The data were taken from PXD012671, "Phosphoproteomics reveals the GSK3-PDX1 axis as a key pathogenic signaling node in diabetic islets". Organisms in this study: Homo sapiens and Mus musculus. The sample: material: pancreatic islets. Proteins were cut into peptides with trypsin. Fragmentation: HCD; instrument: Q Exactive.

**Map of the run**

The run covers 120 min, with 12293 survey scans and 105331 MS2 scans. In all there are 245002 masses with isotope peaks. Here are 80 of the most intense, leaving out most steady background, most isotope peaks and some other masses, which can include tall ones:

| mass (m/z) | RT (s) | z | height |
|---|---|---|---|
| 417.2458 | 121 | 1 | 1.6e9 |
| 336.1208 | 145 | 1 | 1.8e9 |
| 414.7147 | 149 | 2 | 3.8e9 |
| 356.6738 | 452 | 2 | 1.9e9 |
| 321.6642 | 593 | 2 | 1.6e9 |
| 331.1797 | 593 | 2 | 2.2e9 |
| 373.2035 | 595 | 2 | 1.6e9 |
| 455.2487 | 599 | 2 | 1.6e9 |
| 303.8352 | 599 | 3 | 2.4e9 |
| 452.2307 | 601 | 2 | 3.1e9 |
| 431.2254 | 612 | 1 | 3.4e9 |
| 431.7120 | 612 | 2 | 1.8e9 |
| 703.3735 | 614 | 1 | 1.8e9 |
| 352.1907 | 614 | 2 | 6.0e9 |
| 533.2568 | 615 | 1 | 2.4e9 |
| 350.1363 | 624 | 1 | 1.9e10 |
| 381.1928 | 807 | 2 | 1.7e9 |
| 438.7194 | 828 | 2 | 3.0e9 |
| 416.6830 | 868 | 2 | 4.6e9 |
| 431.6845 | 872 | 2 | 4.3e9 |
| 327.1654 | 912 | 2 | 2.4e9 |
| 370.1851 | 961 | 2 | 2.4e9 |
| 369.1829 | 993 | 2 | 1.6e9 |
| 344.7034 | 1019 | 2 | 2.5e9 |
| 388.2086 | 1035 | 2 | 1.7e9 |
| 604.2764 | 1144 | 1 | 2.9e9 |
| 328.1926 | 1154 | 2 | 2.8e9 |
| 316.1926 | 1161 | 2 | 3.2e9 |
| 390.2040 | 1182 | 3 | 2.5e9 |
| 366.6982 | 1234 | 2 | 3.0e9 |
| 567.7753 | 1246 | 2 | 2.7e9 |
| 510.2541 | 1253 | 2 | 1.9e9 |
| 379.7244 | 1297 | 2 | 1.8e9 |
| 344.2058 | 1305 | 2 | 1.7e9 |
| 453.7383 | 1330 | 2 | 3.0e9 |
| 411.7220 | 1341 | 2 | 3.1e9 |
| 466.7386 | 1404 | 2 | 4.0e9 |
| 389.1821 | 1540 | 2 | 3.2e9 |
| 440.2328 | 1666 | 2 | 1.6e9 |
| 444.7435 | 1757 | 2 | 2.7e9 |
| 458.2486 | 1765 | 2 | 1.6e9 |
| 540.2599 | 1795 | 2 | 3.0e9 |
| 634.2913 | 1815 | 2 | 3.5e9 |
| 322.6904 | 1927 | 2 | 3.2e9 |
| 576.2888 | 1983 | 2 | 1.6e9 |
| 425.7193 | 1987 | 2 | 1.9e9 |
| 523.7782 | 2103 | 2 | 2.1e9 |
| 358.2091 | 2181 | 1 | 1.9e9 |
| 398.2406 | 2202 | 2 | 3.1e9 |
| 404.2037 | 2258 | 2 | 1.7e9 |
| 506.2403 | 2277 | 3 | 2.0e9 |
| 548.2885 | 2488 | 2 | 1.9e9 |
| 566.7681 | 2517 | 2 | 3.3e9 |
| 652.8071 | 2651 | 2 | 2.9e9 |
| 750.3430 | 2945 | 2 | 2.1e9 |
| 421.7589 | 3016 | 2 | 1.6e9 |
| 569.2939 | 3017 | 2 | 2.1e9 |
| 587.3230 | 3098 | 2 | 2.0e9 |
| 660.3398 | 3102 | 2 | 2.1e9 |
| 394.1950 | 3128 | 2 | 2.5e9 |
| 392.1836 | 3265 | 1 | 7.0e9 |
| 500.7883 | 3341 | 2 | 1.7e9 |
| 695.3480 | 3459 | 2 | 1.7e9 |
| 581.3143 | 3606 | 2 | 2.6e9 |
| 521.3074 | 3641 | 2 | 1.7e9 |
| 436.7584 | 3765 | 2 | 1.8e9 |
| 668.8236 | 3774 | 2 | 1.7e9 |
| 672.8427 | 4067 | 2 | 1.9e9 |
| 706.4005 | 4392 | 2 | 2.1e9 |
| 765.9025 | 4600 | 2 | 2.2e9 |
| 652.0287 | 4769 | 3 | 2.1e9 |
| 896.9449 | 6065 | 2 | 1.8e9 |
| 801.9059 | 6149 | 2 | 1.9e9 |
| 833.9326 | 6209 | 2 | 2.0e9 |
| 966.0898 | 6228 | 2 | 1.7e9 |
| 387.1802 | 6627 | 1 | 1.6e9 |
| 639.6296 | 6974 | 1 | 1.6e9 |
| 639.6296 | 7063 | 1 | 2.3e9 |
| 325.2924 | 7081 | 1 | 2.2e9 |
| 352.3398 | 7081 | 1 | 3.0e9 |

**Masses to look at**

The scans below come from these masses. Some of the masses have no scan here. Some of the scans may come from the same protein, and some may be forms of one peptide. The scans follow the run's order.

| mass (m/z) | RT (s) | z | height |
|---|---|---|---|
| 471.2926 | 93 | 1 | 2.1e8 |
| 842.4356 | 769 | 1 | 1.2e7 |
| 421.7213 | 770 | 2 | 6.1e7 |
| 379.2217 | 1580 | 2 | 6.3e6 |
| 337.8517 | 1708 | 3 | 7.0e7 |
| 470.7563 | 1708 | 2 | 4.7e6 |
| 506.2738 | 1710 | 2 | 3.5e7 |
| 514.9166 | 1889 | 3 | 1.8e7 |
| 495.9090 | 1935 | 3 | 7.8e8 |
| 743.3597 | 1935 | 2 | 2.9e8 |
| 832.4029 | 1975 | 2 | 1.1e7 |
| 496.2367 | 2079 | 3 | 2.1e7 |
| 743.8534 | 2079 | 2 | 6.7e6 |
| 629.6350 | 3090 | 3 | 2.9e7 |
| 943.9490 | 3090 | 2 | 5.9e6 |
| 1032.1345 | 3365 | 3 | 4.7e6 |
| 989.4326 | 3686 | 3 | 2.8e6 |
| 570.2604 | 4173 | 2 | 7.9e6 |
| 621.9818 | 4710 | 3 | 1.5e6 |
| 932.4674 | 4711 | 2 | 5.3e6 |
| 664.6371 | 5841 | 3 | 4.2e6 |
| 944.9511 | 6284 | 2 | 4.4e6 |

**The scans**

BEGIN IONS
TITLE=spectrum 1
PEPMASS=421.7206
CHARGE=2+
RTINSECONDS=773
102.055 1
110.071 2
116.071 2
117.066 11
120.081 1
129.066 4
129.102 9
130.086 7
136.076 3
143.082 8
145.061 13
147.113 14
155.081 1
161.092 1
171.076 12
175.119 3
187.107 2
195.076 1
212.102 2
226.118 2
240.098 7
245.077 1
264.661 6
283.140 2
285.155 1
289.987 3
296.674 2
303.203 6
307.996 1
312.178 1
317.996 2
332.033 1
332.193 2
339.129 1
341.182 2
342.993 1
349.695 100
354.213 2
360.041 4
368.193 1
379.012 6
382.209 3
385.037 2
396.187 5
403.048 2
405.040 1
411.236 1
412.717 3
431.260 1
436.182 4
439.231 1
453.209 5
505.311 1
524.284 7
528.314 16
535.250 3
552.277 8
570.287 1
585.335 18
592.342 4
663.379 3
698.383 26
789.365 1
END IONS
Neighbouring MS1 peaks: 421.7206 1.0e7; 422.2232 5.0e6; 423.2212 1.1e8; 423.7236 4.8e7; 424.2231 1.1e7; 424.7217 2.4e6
Match: GSP[Oxidation]GPQGVK
Probability correct: 90%
From: Collagen alpha-1(III) chain (COL3A1, P02461)
Annotation: 117.066 a2+ | 129.102 y1-H2O+ | 130.086 y1-NH3+ | 143.082 int. P[Oxidation]G-CO | 145.061 b2+ | 147.113 y1+ | 155.081 int. GP | 171.076 int. P[Oxidation]G | 226.118 int. PQ | 240.098 b3-H2O+ | 264.661 y5++ | 283.140 int. GPQ | 285.155 int. QGV | 303.203 y3+ | 341.182 y7-NH3++ | 349.695 y7++ | 382.209 int. PQGV | 396.187 int. P[Oxidation]GPQ | 412.717 precursor-H2O++ | 431.260 y4+ | 453.209 int. P[Oxidation]GPQG | 528.314 y5+ | 552.277 int. P[Oxidation]GPQGV | 585.335 y6+ | 698.383 y7+

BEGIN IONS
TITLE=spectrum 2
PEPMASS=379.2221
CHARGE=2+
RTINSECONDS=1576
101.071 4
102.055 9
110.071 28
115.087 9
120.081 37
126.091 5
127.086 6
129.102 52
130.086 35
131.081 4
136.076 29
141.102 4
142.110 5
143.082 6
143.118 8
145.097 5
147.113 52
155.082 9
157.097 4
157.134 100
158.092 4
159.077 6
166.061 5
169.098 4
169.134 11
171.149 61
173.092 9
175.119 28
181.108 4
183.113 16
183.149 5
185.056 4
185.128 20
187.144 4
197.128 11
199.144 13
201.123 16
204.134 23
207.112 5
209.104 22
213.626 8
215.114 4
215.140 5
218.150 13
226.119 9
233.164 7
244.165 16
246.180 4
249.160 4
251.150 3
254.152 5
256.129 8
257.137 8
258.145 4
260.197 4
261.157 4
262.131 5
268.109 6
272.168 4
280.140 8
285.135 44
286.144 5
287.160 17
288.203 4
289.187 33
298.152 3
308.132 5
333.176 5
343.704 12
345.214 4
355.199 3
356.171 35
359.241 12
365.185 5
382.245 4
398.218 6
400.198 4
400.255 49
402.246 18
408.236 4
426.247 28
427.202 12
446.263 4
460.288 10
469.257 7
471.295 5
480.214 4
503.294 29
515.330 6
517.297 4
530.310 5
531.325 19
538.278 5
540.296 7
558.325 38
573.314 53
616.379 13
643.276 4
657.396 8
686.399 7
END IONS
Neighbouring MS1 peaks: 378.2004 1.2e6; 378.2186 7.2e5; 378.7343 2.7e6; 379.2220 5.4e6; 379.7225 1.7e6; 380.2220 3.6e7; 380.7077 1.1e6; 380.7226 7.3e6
Match: ALFHAAK
Probability correct: 99%
From: Gamma-soluble NSF attachment protein (NAPG, Q99747)
Annotation: 110.071 H immonium | 120.081 F immonium | 129.102 y1-H2O+ | 130.086 y1-NH3+ | 147.113 y1+ | 157.134 a2+ | 185.128 b2+ | 201.123 y2-NH3+ | 213.626 y4++ | 218.150 y2+ | 280.140 int. HAA | 287.160 y5++ | 289.187 y3+ | 343.704 y6++ | 356.171 int. FHA | 398.218 int. LFH | 408.236 y4-H2O+ | 426.247 y4+ | 469.257 b4+ | 540.296 b5+ | 573.314 y5+ | 686.399 y6+

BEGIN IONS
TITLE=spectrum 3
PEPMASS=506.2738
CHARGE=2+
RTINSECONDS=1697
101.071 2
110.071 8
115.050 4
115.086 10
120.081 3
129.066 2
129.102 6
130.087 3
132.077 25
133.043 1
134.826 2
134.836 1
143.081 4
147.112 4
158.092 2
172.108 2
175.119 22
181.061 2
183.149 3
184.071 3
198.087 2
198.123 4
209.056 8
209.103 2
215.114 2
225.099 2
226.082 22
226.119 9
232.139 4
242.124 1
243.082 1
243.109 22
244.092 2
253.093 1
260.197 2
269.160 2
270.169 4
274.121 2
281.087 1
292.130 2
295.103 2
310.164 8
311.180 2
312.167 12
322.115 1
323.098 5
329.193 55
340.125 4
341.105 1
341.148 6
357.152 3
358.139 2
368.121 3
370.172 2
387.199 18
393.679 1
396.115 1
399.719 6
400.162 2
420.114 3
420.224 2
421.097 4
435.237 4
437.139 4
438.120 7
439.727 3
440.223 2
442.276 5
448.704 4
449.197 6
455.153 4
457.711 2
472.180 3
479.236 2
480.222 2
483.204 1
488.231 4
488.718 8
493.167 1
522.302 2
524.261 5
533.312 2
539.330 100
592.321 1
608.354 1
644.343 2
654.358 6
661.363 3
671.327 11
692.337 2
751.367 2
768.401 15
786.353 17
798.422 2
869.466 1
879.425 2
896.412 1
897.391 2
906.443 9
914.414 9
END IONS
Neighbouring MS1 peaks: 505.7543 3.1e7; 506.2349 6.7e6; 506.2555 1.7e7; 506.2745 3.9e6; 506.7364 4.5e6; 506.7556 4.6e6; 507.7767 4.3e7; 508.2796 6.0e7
Match: AAAHQLC[Carbamidomethyl]LK
Probability correct: 90%
From: Isoform 2 of PDZ and LIM domain protein 3 (PDLIM3, Q53GG5-2) (or a close relative)
Annotation: 101.071 Q immonium | 110.071 H immonium | 115.086 a2+ | 129.102 y1-H2O+ | 130.087 y1-NH3+ | 133.043 C(cam) immonium | 143.081 b2+ | 147.112 y1+ | 260.197 y2+ | 399.719 y6++ | 420.224 y3+ | 435.237 y7++ | 479.236 b5+ | 533.312 y4+ | 592.321 b6+ | 644.343 y5-NH3+ | 661.363 y5+ | 798.422 y6+ | 869.466 y7+
Probable co-eluting peptide: NQNDPLPGR (2+), giving 175.119 y1+ | 232.139 y2+ | 243.109 b2+ | 329.193 y3+ | 357.152 b3+ | 442.276 y4+ | 472.180 b4+ | 539.330 y5+ | 654.358 y6+ | 768.401 y7+

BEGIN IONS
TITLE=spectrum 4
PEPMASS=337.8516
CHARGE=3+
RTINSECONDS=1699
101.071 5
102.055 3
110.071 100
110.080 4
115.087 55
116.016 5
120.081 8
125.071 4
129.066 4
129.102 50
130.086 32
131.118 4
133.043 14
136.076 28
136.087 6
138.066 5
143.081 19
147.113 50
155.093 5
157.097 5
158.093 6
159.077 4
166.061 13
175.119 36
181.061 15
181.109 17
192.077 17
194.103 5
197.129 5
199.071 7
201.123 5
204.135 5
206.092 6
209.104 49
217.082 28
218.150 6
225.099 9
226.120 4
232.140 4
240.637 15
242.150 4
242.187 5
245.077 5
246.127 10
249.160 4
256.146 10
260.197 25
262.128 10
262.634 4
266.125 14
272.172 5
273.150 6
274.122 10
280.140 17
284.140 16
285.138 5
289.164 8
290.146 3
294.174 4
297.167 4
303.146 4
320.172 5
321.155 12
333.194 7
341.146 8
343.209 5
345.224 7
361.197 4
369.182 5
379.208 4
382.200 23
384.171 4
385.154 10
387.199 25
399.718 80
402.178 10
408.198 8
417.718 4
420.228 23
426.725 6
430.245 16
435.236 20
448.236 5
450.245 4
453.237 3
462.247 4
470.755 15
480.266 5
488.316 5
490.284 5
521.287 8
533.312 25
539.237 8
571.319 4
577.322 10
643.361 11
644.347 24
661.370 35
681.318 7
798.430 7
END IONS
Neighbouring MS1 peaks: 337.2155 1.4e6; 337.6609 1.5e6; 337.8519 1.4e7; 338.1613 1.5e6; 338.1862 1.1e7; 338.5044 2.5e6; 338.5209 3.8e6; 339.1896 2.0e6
Same neutral mass as scan 3, at another charge and at about the same time. The peaks in common include that scan's y1+, y2+, y3+, y4+, y5+, y6+, y6++ and y7++.
Match: AAAHQLC[Carbamidomethyl]LK
Probability correct: 99%
From: Isoform 2 of PDZ and LIM domain protein 3 (PDLIM3, Q53GG5-2) (or a close relative)
Annotation: 101.071 Q immonium | 110.071 H immonium | 115.087 a2+ | 125.071 b2-H2O+ | 129.102 y1-H2O+ | 130.086 y1-NH3+ | 133.043 C(cam) immonium | 143.081 b2+ | 147.113 y1+ | 242.187 y2-H2O+ | 260.197 y2+ | 280.140 int. AAH | 379.208 int. HQL | 399.718 y6++ | 402.178 int. QLC[Carbamidomethyl] | 408.198 int. AAHQ | 420.228 y3+ | 426.725 y7-NH3++ | 435.236 y7++ | 450.245 int. AHQL | 470.755 y8++ | 533.312 y4+ | 539.237 int. HQLC[Carbamidomethyl] | 644.347 y5-NH3+ | 661.370 y5+ | 798.430 y6+

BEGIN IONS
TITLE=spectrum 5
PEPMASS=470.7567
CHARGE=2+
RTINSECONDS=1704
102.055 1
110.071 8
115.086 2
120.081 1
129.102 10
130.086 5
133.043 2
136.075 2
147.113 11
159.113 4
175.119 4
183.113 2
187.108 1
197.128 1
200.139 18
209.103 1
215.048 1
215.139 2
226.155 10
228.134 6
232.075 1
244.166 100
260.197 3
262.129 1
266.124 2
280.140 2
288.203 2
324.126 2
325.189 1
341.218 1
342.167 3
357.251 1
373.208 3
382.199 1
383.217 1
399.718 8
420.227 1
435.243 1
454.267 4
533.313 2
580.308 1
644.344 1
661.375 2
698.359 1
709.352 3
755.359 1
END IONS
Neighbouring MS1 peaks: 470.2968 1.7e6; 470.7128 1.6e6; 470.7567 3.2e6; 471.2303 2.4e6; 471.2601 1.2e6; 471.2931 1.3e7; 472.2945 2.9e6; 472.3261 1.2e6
Against scan 4, the neutral mass is about 71.03 Da lighter. The two peak together, so the shorter may have broken off the longer in the ion source. Recurring here: that scan's y1+, y2+, y3+, y4+, y5+, y6++ and y7++.
Match: AAHQLC[Carbamidomethyl]LK
Probability correct: 99%
From: Isoform 2 of PDZ and LIM domain protein 3 (PDLIM3, Q53GG5-2) (or a close relative)
Annotation: 110.071 H immonium | 115.086 a2+ | 129.102 y1-H2O+ | 130.086 y1-NH3+ | 133.043 C(cam) immonium | 147.113 y1+ | 260.197 y2+ | 262.129 b3-H2O+ | 280.140 b3+ | 399.718 y6++ | 420.227 y3+ | 435.243 y7++ | 533.313 y4+ | 644.344 y5-NH3+ | 661.375 y5+

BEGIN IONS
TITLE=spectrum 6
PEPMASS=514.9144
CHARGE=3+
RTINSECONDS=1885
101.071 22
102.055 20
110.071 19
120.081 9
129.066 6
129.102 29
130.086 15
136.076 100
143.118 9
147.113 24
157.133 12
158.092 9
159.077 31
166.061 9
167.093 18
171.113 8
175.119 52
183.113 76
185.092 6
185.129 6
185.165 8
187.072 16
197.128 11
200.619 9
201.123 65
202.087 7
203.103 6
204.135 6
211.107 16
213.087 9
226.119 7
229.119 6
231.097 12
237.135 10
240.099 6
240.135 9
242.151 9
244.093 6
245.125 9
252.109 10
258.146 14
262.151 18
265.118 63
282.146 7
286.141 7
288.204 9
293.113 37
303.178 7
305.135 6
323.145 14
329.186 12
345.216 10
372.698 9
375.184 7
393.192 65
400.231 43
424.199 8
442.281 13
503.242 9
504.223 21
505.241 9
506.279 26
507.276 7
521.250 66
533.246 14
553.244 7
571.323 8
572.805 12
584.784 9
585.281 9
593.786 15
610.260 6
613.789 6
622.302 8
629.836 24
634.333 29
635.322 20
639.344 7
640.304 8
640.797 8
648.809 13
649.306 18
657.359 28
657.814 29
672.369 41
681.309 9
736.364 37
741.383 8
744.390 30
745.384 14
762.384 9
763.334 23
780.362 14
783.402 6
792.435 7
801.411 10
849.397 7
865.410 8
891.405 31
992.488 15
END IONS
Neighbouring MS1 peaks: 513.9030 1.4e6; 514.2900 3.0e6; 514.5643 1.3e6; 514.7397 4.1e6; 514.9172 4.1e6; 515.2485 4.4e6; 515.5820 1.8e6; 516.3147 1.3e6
Match: EVAGH[Carbamidomethyl]TEQLQMSR
Probability correct: 75%
Alternative assignments: something else, probability 25%
From: Keratin, type I cytoskeletal 19 (KRT19, P08727) (or a close relative), if the peptide is right
Annotation: 101.071 Q immonium | 102.055 a1+ | 110.071 H immonium | 158.092 y1-NH3+ | 175.119 y1+ | 201.123 a2+ | 211.107 b2-H2O+ | 229.119 b2+ | 245.125 y2-NH3+ | 262.151 y2+ | 282.146 b3-H2O+ | 323.145 int. AGH[Carbamidomethyl] | 372.698 y6-H2O++ | 375.184 y3-H2O+ | 393.192 y3+ | 503.242 y4-H2O+ | 504.223 y4-NH3+ | 521.250 y4+ | 533.246 b5-H2O+ | 584.784 y9-H2O++ | 585.281 y9-H2O++ M+1 | 593.786 y9++ | 613.789 y10-NH3++ | 622.302 y10++ | 634.333 y5+ | 648.809 y11-H2O++ | 649.306 y11-NH3++ | 657.814 y11++ | 763.334 b7-H2O+ | 891.405 b8-H2O+ | 992.488 y8+

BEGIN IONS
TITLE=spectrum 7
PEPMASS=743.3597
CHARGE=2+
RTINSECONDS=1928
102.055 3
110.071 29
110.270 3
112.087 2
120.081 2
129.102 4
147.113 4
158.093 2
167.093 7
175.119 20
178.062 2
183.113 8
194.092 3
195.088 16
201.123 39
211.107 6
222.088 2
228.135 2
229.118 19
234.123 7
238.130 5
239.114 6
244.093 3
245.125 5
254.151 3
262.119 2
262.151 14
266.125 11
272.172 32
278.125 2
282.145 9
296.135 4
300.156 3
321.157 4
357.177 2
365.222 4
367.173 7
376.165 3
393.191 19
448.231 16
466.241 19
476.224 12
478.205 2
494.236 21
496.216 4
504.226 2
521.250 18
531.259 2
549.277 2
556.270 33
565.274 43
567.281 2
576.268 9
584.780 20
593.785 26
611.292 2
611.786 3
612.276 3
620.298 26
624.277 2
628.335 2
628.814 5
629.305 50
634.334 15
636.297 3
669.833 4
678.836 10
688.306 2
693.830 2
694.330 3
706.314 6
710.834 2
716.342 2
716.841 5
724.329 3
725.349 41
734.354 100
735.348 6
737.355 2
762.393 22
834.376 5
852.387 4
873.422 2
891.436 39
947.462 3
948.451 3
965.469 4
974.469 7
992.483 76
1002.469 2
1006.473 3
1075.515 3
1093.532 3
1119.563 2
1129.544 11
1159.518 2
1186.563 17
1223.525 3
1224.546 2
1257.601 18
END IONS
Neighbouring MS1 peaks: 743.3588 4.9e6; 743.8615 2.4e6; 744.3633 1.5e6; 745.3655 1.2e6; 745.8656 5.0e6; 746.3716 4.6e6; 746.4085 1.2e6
Match: EVAGHTEQLQMSR
Probability correct: 99%
From: Keratin, type I cytoskeletal 19 (KRT19, P08727) (or a close relative)
Annotation: 102.055 a1+ | 110.071 H immonium | 112.087 R-NH3 immonium | 158.093 y1-NH3+ | 167.093 int. GH-CO | 175.119 y1+ | 195.088 int. GH | 201.123 a2+ | 211.107 b2-H2O+ | 228.135 int. VAG | 229.118 b2+ | 239.114 int. HT | 245.125 y2-NH3+ | 262.151 y2+ | 266.125 int. AGH | 278.125 int. GHT-H2O | 282.145 b3-H2O+ | 296.135 int. GHT | 300.156 b3+ | 357.177 b4+ | 367.173 int. AGHT | 376.165 y3-NH3+ | 393.191 y3+ | 466.241 a5+ | 476.224 b5-H2O+ | 494.236 b5+ | 496.216 int. HTEQ | 504.226 y4-NH3+ | 521.250 y4+ | 556.270 y9-H2O++ | 565.274 y9++ | 584.780 y10-H2O++ | 593.785 y10++ | 620.298 y11-H2O++ | 629.305 y11++ | 634.334 y5+ | 669.833 y12-H2O++ | 678.836 y12++ | 706.314 b7-H2O+ | 724.329 b7+ | 734.354 precursor-H2O++ | 762.393 y6+ | 834.376 b8-H2O+ | 852.387 b8+ | 873.422 y7-H2O+ | 891.436 y7+ | 947.462 b9-H2O+ | 948.451 b9-NH3+ | 965.469 b9+ | 974.469 y8-H2O+ | 992.483 y8+ | 1075.515 b10-H2O+ | 1093.532 b10+ | 1129.544 y9+ | 1186.563 y10+ | 1257.601 y11+

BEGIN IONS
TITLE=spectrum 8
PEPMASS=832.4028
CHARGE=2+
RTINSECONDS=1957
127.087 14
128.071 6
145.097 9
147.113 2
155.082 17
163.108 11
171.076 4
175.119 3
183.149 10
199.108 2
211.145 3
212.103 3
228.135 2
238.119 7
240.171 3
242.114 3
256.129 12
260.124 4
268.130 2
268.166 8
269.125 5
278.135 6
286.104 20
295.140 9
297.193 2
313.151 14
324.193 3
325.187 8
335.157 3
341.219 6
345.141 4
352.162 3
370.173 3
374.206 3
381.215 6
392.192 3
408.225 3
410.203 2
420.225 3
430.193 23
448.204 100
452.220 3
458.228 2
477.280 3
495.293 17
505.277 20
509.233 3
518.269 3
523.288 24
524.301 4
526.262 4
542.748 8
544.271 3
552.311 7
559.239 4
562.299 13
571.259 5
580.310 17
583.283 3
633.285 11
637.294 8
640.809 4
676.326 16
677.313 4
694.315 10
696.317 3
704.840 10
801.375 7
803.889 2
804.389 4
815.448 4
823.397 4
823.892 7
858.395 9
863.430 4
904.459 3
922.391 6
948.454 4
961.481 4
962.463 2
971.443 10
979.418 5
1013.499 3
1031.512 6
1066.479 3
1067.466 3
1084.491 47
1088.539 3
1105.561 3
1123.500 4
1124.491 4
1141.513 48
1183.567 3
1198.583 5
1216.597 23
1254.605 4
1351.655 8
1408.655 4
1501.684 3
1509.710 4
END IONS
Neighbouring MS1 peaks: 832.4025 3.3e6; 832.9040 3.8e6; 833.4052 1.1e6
Match: no confident match

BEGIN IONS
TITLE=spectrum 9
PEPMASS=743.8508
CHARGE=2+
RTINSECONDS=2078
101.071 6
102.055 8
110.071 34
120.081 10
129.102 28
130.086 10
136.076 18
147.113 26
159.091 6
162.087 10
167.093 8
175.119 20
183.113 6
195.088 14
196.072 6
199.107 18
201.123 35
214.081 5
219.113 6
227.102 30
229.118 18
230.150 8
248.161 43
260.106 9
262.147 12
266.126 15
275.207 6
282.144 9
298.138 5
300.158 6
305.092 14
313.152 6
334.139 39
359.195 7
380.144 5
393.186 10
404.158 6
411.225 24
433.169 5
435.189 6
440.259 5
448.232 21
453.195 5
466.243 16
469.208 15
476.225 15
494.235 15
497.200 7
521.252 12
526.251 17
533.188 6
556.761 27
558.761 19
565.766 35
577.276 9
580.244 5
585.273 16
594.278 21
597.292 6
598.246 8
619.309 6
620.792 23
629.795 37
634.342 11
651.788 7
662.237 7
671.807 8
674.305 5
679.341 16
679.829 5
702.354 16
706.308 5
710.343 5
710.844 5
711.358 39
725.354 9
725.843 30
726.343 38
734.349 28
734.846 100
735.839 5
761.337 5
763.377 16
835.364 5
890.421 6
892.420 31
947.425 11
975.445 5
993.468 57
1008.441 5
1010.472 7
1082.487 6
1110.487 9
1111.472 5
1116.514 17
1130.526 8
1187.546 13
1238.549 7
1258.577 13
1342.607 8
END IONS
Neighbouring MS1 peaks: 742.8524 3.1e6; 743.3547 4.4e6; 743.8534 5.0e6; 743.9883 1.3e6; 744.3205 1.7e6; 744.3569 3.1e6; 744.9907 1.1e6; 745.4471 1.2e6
Compared with scan 7, the neutral mass is about 0.98 Da heavier. Recurring here: scan 7's b2+, b3+, b5+, y1+ and y4+. Shifted by that mass, divided by the ion's charge: that scan's y6+ to 763.377, y7+ to 892.420, y8+ to 993.468, y9+ to 1130.526, y9++ to 565.766.
Match: EVAGHTEQ[Deamidated]LQMSR
Probability correct: 98%
From: Keratin, type I cytoskeletal 19 (KRT19, P08727) (or a close relative)
Annotation: 101.071 Q immonium | 102.055 a1+ | 110.071 H immonium | 167.093 int. GH-CO | 175.119 y1+ | 195.088 int. GH | 201.123 a2+ | 229.118 b2+ | 260.106 int. QM | 266.126 int. AGH | 282.144 b3-H2O+ | 300.158 b3+ | 466.243 a5+ | 476.225 b5-H2O+ | 494.235 b5+ | 497.200 int. HTEQ[Deamidated] | 521.252 y4+ | 556.761 y9-H2O++ | 565.766 y9++ | 577.276 b6-H2O+ | 585.273 y10-H2O++ | 594.278 y10++ | 620.792 y11-H2O++ | 629.795 y11++ | 734.846 precursor-H2O++ | 763.377 y6+ | 835.364 b8-H2O+ | 892.420 y7+ | 993.468 y8+ | 1130.526 y9+ | 1187.546 y10+ | 1258.577 y11+

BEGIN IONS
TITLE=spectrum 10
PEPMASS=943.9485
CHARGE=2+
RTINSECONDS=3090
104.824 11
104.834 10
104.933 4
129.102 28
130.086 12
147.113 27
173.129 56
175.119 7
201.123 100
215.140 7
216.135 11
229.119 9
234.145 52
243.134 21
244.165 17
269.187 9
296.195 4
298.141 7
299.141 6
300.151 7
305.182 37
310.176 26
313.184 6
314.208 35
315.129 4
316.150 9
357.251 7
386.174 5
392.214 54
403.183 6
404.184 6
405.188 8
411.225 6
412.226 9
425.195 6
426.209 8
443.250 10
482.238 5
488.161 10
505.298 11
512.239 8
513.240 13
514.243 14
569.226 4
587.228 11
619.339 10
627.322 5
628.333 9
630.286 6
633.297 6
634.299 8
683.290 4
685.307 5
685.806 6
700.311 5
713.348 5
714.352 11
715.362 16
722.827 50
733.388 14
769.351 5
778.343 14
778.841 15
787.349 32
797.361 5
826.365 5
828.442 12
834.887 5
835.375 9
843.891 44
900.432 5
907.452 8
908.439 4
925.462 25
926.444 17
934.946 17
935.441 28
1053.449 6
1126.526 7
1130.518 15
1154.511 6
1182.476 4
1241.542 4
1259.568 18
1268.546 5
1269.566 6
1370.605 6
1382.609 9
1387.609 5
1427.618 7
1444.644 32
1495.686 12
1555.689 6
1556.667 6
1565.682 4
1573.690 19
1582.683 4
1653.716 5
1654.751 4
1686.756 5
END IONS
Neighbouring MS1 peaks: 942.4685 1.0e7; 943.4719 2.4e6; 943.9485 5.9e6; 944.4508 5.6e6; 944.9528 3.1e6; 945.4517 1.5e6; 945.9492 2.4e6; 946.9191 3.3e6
Match: SLLEGQED[Dehydrated]HYNNLSASK
Probability correct: 85%
Alternative assignments: something else, probability 15%
From: Keratin, type I cytoskeletal 19 (KRT19, P08727) (or a close relative)
Annotation: 129.102 y1-H2O+ | 130.086 y1-NH3+ | 147.113 y1+ | 173.129 a2+ | 201.123 b2+ | 215.140 int. LE-CO | 216.135 y2-H2O+ | 234.145 y2+ | 243.134 int. LE | 296.195 b3-H2O+ | 305.182 y3+ | 314.208 b3+ | 315.129 int. EGQ | 392.214 y4+ | 443.250 b4+ | 505.298 y5+ | 619.339 y6+ | 628.333 b6+ | 630.286 y11++ | 683.290 b12-NH3++ | 685.307 y12-H2O++ | 685.806 y12-NH3++ | 722.827 y13++ | 733.388 y7+ | 778.343 y14-H2O++ | 778.841 y14-NH3++ | 787.349 y14++ | 834.887 y15-H2O++ | 835.375 y15-NH3++ | 843.891 y15++ | 900.432 y16++ | 934.946 precursor-H2O++ | 935.441 precursor-NH3++ | 1130.518 y10+ | 1154.511 b10+ | 1259.568 y11+ | 1268.546 b11+ | 1370.605 y12-NH3+ | 1382.609 b12+ | 1427.618 y13-NH3+ | 1444.644 y13+ | 1495.686 b13+ | 1555.689 y14-H2O+ | 1556.667 y14-NH3+ | 1565.682 b14-NH3+ | 1573.690 y14+

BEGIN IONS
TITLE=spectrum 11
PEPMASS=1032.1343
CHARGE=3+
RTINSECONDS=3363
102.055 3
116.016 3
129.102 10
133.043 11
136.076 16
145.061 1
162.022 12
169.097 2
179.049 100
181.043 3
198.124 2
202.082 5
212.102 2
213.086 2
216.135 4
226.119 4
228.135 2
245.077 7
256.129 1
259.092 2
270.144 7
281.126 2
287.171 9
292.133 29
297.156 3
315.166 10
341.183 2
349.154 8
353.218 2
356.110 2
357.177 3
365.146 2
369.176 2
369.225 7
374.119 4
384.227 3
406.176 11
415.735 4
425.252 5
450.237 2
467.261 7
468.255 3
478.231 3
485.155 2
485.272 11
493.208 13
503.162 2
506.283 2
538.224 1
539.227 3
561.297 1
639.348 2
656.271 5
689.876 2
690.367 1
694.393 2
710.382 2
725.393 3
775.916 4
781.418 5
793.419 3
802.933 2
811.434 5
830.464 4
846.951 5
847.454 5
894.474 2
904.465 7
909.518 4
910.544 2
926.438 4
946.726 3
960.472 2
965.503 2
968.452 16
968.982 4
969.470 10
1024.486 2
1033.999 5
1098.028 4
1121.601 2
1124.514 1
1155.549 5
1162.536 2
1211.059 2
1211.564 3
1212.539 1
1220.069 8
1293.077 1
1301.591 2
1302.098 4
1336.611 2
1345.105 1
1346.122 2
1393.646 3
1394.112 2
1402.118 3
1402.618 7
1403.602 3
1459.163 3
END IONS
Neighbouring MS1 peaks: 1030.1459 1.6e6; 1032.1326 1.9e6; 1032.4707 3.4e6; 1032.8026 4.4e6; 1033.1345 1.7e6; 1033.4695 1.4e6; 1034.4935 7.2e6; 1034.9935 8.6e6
Match: KSPATPQAKPDGVTATAADEEEDEYSGGLC[Carbamidomethyl]
Probability correct: 99%
From: Gamma-soluble NSF attachment protein (NAPG, Q99747)
Annotation: 102.055 E immonium | 133.043 C(cam) immonium | 136.076 Y immonium | 145.061 int. SG | 169.097 int. PA | 179.049 y1+ | 198.124 b2-H2O+ | 202.082 int. SGG | 213.086 int. PD | 216.135 b2+ | 226.119 int. PQ | 228.135 int. GGL | 245.077 int. DE | 256.129 int. SPA | 259.092 int. EE | 270.144 int. PAT | 292.133 y2+ | 297.156 int. PQA | 315.166 int. ATAA | 341.183 int. KPD | 349.154 y3+ | 356.110 int. DEE-H2O | 357.177 int. SPAT | 365.146 int. YSGG | 369.176 int. PDGV | 374.119 int. DEE | 384.227 b4+ | 406.176 y4+ | 425.252 int. PQAK | 467.261 b5-H2O+ | 485.272 b5+ | 493.208 y5+ | 503.162 int. DEEE | 561.297 b11++ | 639.348 b13++ | 656.271 y6+ | 689.876 b14++ | 710.382 b7+ | 725.393 b15++ | 775.916 b16++ | 781.418 b8+ | 811.434 b17++ | 846.951 b18++ | 847.454 b18++ M+1 | 904.465 b19++ | 909.518 b9+ | 960.472 b20-NH3++ | 968.982 b20++ | 1024.486 b21-H2O++ | 1098.028 b22++ | 1121.601 b11+ | 1155.549 b23++ | 1211.059 b24-H2O++ | 1211.564 b24-NH3++ | 1220.069 b24++ | 1293.077 b25-NH3++ | 1301.591 b25++ | 1302.098 b25++ M+1 | 1336.611 b26-NH3++ | 1345.105 b26++ | 1402.118 b28++ | 1402.618 b28++ M+1

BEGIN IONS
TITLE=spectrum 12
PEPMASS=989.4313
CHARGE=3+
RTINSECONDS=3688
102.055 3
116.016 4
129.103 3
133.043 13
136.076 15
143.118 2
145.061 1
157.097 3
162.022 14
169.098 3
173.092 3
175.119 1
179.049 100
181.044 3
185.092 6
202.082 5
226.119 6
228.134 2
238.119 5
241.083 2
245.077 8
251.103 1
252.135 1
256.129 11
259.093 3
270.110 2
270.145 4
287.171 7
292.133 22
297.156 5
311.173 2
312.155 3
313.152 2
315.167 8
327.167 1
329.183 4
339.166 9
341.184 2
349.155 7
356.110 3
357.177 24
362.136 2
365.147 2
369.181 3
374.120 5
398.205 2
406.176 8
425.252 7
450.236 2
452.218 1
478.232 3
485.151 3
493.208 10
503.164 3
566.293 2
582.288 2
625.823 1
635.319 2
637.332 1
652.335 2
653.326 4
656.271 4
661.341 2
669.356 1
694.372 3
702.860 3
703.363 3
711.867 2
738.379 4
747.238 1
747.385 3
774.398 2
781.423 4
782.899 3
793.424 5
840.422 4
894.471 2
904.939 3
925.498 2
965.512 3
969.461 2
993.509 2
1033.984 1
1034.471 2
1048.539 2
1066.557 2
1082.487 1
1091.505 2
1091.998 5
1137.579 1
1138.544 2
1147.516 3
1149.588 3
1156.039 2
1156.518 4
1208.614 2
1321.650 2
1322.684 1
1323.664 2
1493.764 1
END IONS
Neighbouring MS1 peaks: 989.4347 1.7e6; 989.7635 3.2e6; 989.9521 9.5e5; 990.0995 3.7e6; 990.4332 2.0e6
Against scan 11, the neutral mass is about 128.11 Da lighter. The peaks in common include scan 11's y1+, y2+, y3+, y4+, y5+ and y6+. Shifted by that mass, divided by the ion's charge: scan 11's b9+ to 781.423 (b8+ here), b11+ to 993.509 (b10+ here), b14++ to 625.823 (b13++ here), b15++ to 661.341 (b14++ here), b16++ to 711.867 (b15++ here).
Match: SPATPQAKPDGVTATAADEEEDEYSGGLC[Carbamidomethyl]
Probability correct: 99%
From: Gamma-soluble NSF attachment protein (NAPG, Q99747)
Annotation: 102.055 E immonium | 133.043 C(cam) immonium | 136.076 Y immonium | 145.061 int. SG | 157.097 a2+ | 169.098 int. PA | 173.092 int. AT | 179.049 y1+ | 185.092 b2+ | 202.082 int. SGG | 226.119 int. PQ | 228.134 a3+ | 238.119 b3-H2O+ | 241.083 int. EE-H2O | 245.077 int. DE | 251.103 int. YS | 252.135 int. PAT-H2O | 256.129 b3+ | 259.093 int. EE | 270.110 int. PDG | 270.145 int. PAT | 292.133 y2+ | 297.156 int. PQA | 315.167 int. ATAA | 327.167 int. TPQ | 329.183 a4+ | 339.166 b4-H2O+ | 341.184 int. KPD | 349.155 y3+ | 356.110 int. DEE-H2O | 357.177 b4+ | 365.147 int. YSGG | 374.120 int. DEE | 398.205 int. ATPQ | 406.176 y4+ | 425.252 int. PQAK | 493.208 y5+ | 503.164 int. DEEE | 566.293 b12-H2O++ | 582.288 b6+ | 625.823 b13++ | 635.319 b7-H2O+ | 637.332 int. PQAKPD | 652.335 b14-H2O++ | 653.326 b7+ | 656.271 y6+ | 661.341 b14++ | 702.860 b15-H2O++ | 703.363 b15-H2O++ M+1 | 711.867 b15++ | 738.379 b16-H2O++ | 747.385 b16++ | 781.423 b8+ | 782.899 b17++ | 840.422 b18++ | 904.939 b19++ | 965.512 a10+ | 969.461 b20++ | 993.509 b10+ | 1033.984 b21++ | 1082.487 b22-H2O++ | 1149.588 b12+ | 1493.764 b16+

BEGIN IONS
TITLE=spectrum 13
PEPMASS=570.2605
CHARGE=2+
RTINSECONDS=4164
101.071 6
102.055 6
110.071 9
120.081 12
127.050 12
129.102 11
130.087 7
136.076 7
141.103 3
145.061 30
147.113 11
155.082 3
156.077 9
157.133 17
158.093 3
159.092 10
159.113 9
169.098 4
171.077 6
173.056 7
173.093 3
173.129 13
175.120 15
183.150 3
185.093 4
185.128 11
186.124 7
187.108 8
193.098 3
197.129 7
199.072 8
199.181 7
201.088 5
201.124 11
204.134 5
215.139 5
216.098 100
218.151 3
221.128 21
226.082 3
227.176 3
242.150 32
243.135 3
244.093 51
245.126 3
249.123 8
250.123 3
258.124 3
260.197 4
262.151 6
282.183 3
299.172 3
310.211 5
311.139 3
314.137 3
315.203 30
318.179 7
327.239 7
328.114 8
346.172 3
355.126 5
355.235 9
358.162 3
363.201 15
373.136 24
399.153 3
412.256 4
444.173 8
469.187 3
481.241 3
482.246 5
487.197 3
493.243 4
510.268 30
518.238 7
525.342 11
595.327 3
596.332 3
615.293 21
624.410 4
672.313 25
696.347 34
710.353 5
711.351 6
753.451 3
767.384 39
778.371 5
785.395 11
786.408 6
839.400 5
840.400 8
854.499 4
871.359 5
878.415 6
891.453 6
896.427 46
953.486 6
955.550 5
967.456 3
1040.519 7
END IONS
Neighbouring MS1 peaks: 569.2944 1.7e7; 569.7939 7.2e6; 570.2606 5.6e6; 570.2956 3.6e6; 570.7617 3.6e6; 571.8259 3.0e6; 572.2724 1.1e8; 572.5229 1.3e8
Match: [Carbamidomethyl]-DAEAWFTSR
Probability correct: 85%
Alternative assignments: D[Carbamidomethyl]AEAWFTSR, probability 5%
The doubt is over which residue is modified.
From: Keratin, type I cytoskeletal 19 (KRT19, P08727) (or a close relative)
Annotation for the first candidate: 102.055 E immonium | 120.081 F immonium | 145.061 a1+ | 158.093 y1-NH3+ | 159.092 W immonium | 173.056 b1+ | 173.093 int. AE-CO | 175.120 y1+ | 201.088 int. AE | 216.098 a2+ | 221.128 int. FT-CO | 226.082 b2-H2O+ | 244.093 b2+ | 245.126 y2-NH3+ | 249.123 int. FT | 258.124 int. AW | 262.151 y2+ | 346.172 y3-NH3+ | 355.126 b3-H2O+ | 363.201 y3+ | 373.136 b3+ | 444.173 b4+ | 493.243 y4-NH3+ | 510.268 y4+ | 696.347 y5+ | 767.384 y6+ | 878.415 y7-H2O+ | 896.427 y7+ | 967.456 y8+

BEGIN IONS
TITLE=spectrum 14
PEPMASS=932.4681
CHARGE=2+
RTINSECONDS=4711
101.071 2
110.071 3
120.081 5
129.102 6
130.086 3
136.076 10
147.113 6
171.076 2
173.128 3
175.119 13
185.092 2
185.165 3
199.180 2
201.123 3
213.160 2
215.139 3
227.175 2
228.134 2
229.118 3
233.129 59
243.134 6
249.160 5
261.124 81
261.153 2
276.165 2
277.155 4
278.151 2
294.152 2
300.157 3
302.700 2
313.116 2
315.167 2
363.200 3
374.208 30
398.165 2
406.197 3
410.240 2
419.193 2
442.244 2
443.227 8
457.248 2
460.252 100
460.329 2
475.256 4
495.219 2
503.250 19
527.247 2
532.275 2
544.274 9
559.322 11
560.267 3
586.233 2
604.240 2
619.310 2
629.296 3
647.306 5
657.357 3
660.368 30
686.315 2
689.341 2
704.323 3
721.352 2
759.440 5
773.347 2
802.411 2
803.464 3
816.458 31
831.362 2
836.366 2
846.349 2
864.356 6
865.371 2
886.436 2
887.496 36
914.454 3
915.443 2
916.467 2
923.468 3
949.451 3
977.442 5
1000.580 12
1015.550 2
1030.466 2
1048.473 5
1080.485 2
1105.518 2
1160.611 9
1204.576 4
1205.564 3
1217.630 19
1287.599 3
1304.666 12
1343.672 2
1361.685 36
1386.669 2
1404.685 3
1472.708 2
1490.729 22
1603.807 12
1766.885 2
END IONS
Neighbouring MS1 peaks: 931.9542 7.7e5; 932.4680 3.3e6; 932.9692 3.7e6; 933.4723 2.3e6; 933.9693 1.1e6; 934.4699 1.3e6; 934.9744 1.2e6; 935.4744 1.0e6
Match: PYLEGSGC[Carbamidomethyl]IAGVTVPSTR
Probability correct: 99%
From: Epiplakin (EPPK1, P58107)
Annotation: 136.076 Y immonium | 173.128 int. VT-CO | 175.119 y1+ | 185.092 int. PS | 201.123 int. VT | 215.139 int. LE-CO | 228.134 int. AGV | 233.129 a2+ | 243.134 int. LE | 249.160 int. YL-CO | 261.124 b2+ | 276.165 y2+ | 277.155 int. YL | 300.157 int. LEG | 363.200 y3+ | 374.208 b3+ | 406.197 int. YLE | 442.244 y4-H2O+ | 443.227 y4-NH3+ | 460.252 y4+ | 475.256 a4+ | 503.250 b4+ | 532.275 a5+ | 559.322 y5+ | 560.267 b5+ | 619.310 a6+ | 629.296 b6-H2O+ | 647.306 b6+ | 660.368 y6+ | 686.315 b7-H2O+ | 704.323 b7+ | 759.440 y7+ | 802.411 y16++ | 816.458 y8+ | 836.366 a8+ | 846.349 b8-H2O+ | 864.356 b8+ | 887.496 y9+ | 923.468 precursor-H2O++ | 949.451 a9+ | 977.442 b9+ | 1000.580 y10+ | 1030.466 b10-H2O+ | 1048.473 b10+ | 1160.611 y11+ | 1204.576 b12+ | 1217.630 y12+ | 1287.599 b13-H2O+ | 1304.666 y13+ | 1343.672 y14-H2O+ | 1361.685 y14+ | 1386.669 b14-H2O+ | 1404.685 b14+ | 1472.708 y15-H2O+ | 1490.729 y15+ | 1603.807 y16+ | 1766.885 y17+

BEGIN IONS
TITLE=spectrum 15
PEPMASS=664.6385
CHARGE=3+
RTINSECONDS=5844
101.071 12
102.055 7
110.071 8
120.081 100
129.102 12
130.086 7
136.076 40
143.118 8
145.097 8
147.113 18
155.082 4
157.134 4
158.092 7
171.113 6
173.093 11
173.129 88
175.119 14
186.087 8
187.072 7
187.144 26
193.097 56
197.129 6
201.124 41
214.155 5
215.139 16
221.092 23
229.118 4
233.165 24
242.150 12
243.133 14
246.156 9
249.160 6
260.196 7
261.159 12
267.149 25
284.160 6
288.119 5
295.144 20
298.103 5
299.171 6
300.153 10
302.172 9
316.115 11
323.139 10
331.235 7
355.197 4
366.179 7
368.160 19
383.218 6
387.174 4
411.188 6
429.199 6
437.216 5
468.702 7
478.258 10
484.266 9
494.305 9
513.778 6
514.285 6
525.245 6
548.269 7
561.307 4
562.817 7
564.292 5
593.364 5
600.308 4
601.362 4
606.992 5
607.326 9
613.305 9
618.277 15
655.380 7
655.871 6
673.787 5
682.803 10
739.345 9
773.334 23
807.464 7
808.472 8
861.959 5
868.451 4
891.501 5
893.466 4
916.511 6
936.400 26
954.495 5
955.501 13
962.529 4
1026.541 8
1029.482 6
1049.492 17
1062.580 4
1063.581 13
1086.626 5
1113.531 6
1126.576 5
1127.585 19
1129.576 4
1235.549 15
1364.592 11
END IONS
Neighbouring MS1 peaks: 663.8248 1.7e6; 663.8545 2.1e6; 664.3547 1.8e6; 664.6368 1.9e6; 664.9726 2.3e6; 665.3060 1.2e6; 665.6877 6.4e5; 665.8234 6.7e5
Match: GYFFIEGELYC[Carbamidomethyl]ETHAR
Probability correct: 99%
From: Isoform 2 of PDZ and LIM domain protein 3 (PDLIM3, Q53GG5-2) (or a close relative)
Annotation: 102.055 E immonium | 110.071 H immonium | 120.081 F immonium | 136.076 Y immonium | 158.092 y1-NH3+ | 175.119 y1+ | 193.097 a2+ | 221.092 b2+ | 246.156 y2+ | 298.103 int. EGE-H2O | 300.153 int. IEG | 316.115 int. EGE | 368.160 b3+ | 383.218 y3+ | 387.174 y6++ | 429.199 int. IEGE | 468.702 y7++ | 484.266 y4+ | 525.245 y8++ | 613.305 y5+ | 618.277 y10++ | 673.787 y11-H2O++ | 682.803 y11++ | 739.345 y12++ | 773.334 y6+ | 936.400 y7+ | 1049.492 y8+ | 1235.549 y10+ | 1364.592 y11+
Probable co-eluting peptide: TVTAM[Oxidation]DVVYALK (2+), giving 147.113 y1+ | 201.124 b2+ | 260.196 y2+ | 302.172 b3+ | 331.235 y3+ | 593.364 y5+ | 807.464 y7+ | 954.495 y8+ | 1126.576 y10+

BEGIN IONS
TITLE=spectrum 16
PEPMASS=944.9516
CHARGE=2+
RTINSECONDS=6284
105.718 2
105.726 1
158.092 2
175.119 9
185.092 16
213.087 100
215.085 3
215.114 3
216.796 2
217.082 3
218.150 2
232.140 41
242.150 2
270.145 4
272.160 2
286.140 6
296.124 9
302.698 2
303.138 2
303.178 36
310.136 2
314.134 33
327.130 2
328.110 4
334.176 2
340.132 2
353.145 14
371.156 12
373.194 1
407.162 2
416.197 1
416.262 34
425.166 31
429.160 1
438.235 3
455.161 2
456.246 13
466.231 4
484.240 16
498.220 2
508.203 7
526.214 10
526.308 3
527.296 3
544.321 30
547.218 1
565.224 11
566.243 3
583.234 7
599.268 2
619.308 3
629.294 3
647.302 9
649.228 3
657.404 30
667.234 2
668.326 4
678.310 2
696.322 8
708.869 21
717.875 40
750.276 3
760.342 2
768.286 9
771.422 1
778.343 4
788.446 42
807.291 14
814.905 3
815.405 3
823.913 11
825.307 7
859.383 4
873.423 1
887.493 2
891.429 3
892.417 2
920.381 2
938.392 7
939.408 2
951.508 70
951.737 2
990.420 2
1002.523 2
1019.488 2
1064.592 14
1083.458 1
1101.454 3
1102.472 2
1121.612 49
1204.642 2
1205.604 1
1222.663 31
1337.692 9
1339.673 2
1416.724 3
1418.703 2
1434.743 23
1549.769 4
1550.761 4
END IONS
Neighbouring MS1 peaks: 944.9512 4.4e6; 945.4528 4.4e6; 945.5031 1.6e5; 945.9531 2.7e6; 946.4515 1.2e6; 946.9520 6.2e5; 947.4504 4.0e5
Match: C[Pyro-carbamidomethyl]VPDPDTGLYMLQLAGR
Probability correct: 75%
Alternative assignments: something else, probability 25%
From: Epiplakin (EPPK1, P58107), if the peptide is right
Annotation: 158.092 y1-NH3+ | 175.119 y1+ | 185.092 int. PD-CO | 213.087 int. PD | 215.085 a2+ | 215.114 y2-NH3+ | 217.082 int. DT | 232.140 y2+ | 242.150 int. LQ | 272.160 int. TGL | 296.124 int. PDT-H2O | 303.178 y3+ | 314.134 int. PDT | 334.176 int. GLY | 340.132 b3+ | 371.156 int. PDTG | 373.194 int. MLQ | 416.262 y4+ | 425.166 int. PDPD | 429.160 int. DPDT | 455.161 b4+ | 484.240 int. PDTGL | 526.214 int. PDPDT | 527.296 y5-NH3+ | 544.321 y5+ | 583.234 int. PDPDTG | 647.302 int. PDTGLY | 649.228 b6-H2O+ | 657.404 y6+ | 667.234 b6+ | 708.869 y13-H2O++ | 717.875 y13++ | 750.276 b7-H2O+ | 768.286 b7+ | 771.422 y7-NH3+ | 788.446 y7+ | 807.291 b8-H2O+ | 814.905 y15-H2O++ | 815.405 y15-NH3++ | 823.913 y15++ | 825.307 b8+ | 920.381 b9-H2O+ | 938.392 b9+ | 951.508 y8+ | 1064.592 y9+ | 1101.454 b10+ | 1121.612 y10+ | 1204.642 y11-H2O+ | 1222.663 y11+ | 1337.692 y12+ | 1416.724 y13-H2O+ | 1434.743 y13+ | 1549.769 y14+ | 1550.761 y14+ M+1

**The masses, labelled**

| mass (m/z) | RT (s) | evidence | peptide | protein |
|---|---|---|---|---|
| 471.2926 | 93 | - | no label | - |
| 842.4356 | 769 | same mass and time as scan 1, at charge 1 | GSP[Oxidation]GPQGVK | COL3A1 |
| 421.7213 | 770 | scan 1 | GSP[Oxidation]GPQGVK | COL3A1 |
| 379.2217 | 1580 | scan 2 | ALFHAAK | NAPG |
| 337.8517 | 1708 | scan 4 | AAAHQLC[Carbamidomethyl]LK | PDLIM3 (or a close relative) |
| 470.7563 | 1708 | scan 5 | AAHQLC[Carbamidomethyl]LK | PDLIM3 (or a close relative) |
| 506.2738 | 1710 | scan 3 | AAAHQLC[Carbamidomethyl]LK | PDLIM3 (or a close relative) |
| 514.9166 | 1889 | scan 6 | EVAGH[Carbamidomethyl]TEQLQMSR (uncertain) | KRT19 (or a close relative), if the peptide is right |
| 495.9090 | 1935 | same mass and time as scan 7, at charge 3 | EVAGHTEQLQMSR | KRT19 (or a close relative) |
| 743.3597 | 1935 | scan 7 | EVAGHTEQLQMSR | KRT19 (or a close relative) |
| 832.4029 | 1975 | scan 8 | no label | - |
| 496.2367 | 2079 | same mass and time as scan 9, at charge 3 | EVAGHTEQ[Deamidated]LQMSR | KRT19 (or a close relative) |
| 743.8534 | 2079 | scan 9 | EVAGHTEQ[Deamidated]LQMSR | KRT19 (or a close relative) |
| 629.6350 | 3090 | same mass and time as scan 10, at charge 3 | SLLEGQED[Dehydrated]HYNNLSASK | KRT19 (or a close relative) |
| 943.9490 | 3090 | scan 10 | SLLEGQED[Dehydrated]HYNNLSASK | KRT19 (or a close relative) |
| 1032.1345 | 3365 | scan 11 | KSPATPQAKPDGVTATAADEEEDEYSGGLC[Carbamidomethyl] | NAPG |
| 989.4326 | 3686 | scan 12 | SPATPQAKPDGVTATAADEEEDEYSGGLC[Carbamidomethyl] | NAPG |
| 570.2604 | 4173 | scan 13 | [Carbamidomethyl]-DAEAWFTSR (site uncertain) | KRT19 (or a close relative) |
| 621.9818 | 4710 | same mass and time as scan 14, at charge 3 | PYLEGSGC[Carbamidomethyl]IAGVTVPSTR | EPPK1 |
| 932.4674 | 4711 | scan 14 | PYLEGSGC[Carbamidomethyl]IAGVTVPSTR | EPPK1 |
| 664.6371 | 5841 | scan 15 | GYFFIEGELYC[Carbamidomethyl]ETHAR | PDLIM3 (or a close relative) |
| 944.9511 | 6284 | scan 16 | C[Pyro-carbamidomethyl]VPDPDTGLYMLQLAGR (uncertain) | EPPK1, if the peptide is right |

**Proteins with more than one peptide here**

- Scans 2, 11 and 12: 3 peptides of Gamma-soluble NSF attachment protein (NAPG, Q99747). These scans cover residues 70-76 and 283-312 of its 312 residues.
- Scans 3, 4, 5 and 15: 3 peptides of Isoform 2 of PDZ and LIM domain protein 3 (PDLIM3, Q53GG5-2). These scans cover residues 71-79 and 283-298 of its 316 residues. Each could also come from a close relative.
- Scans 7, 9, 10 and 13: 3 peptides of Keratin, type I cytoskeletal 19 (KRT19, P08727). These scans cover residues 266-274, 281-293 and 382-398 of its 400 residues. Scan 6 may belong here too.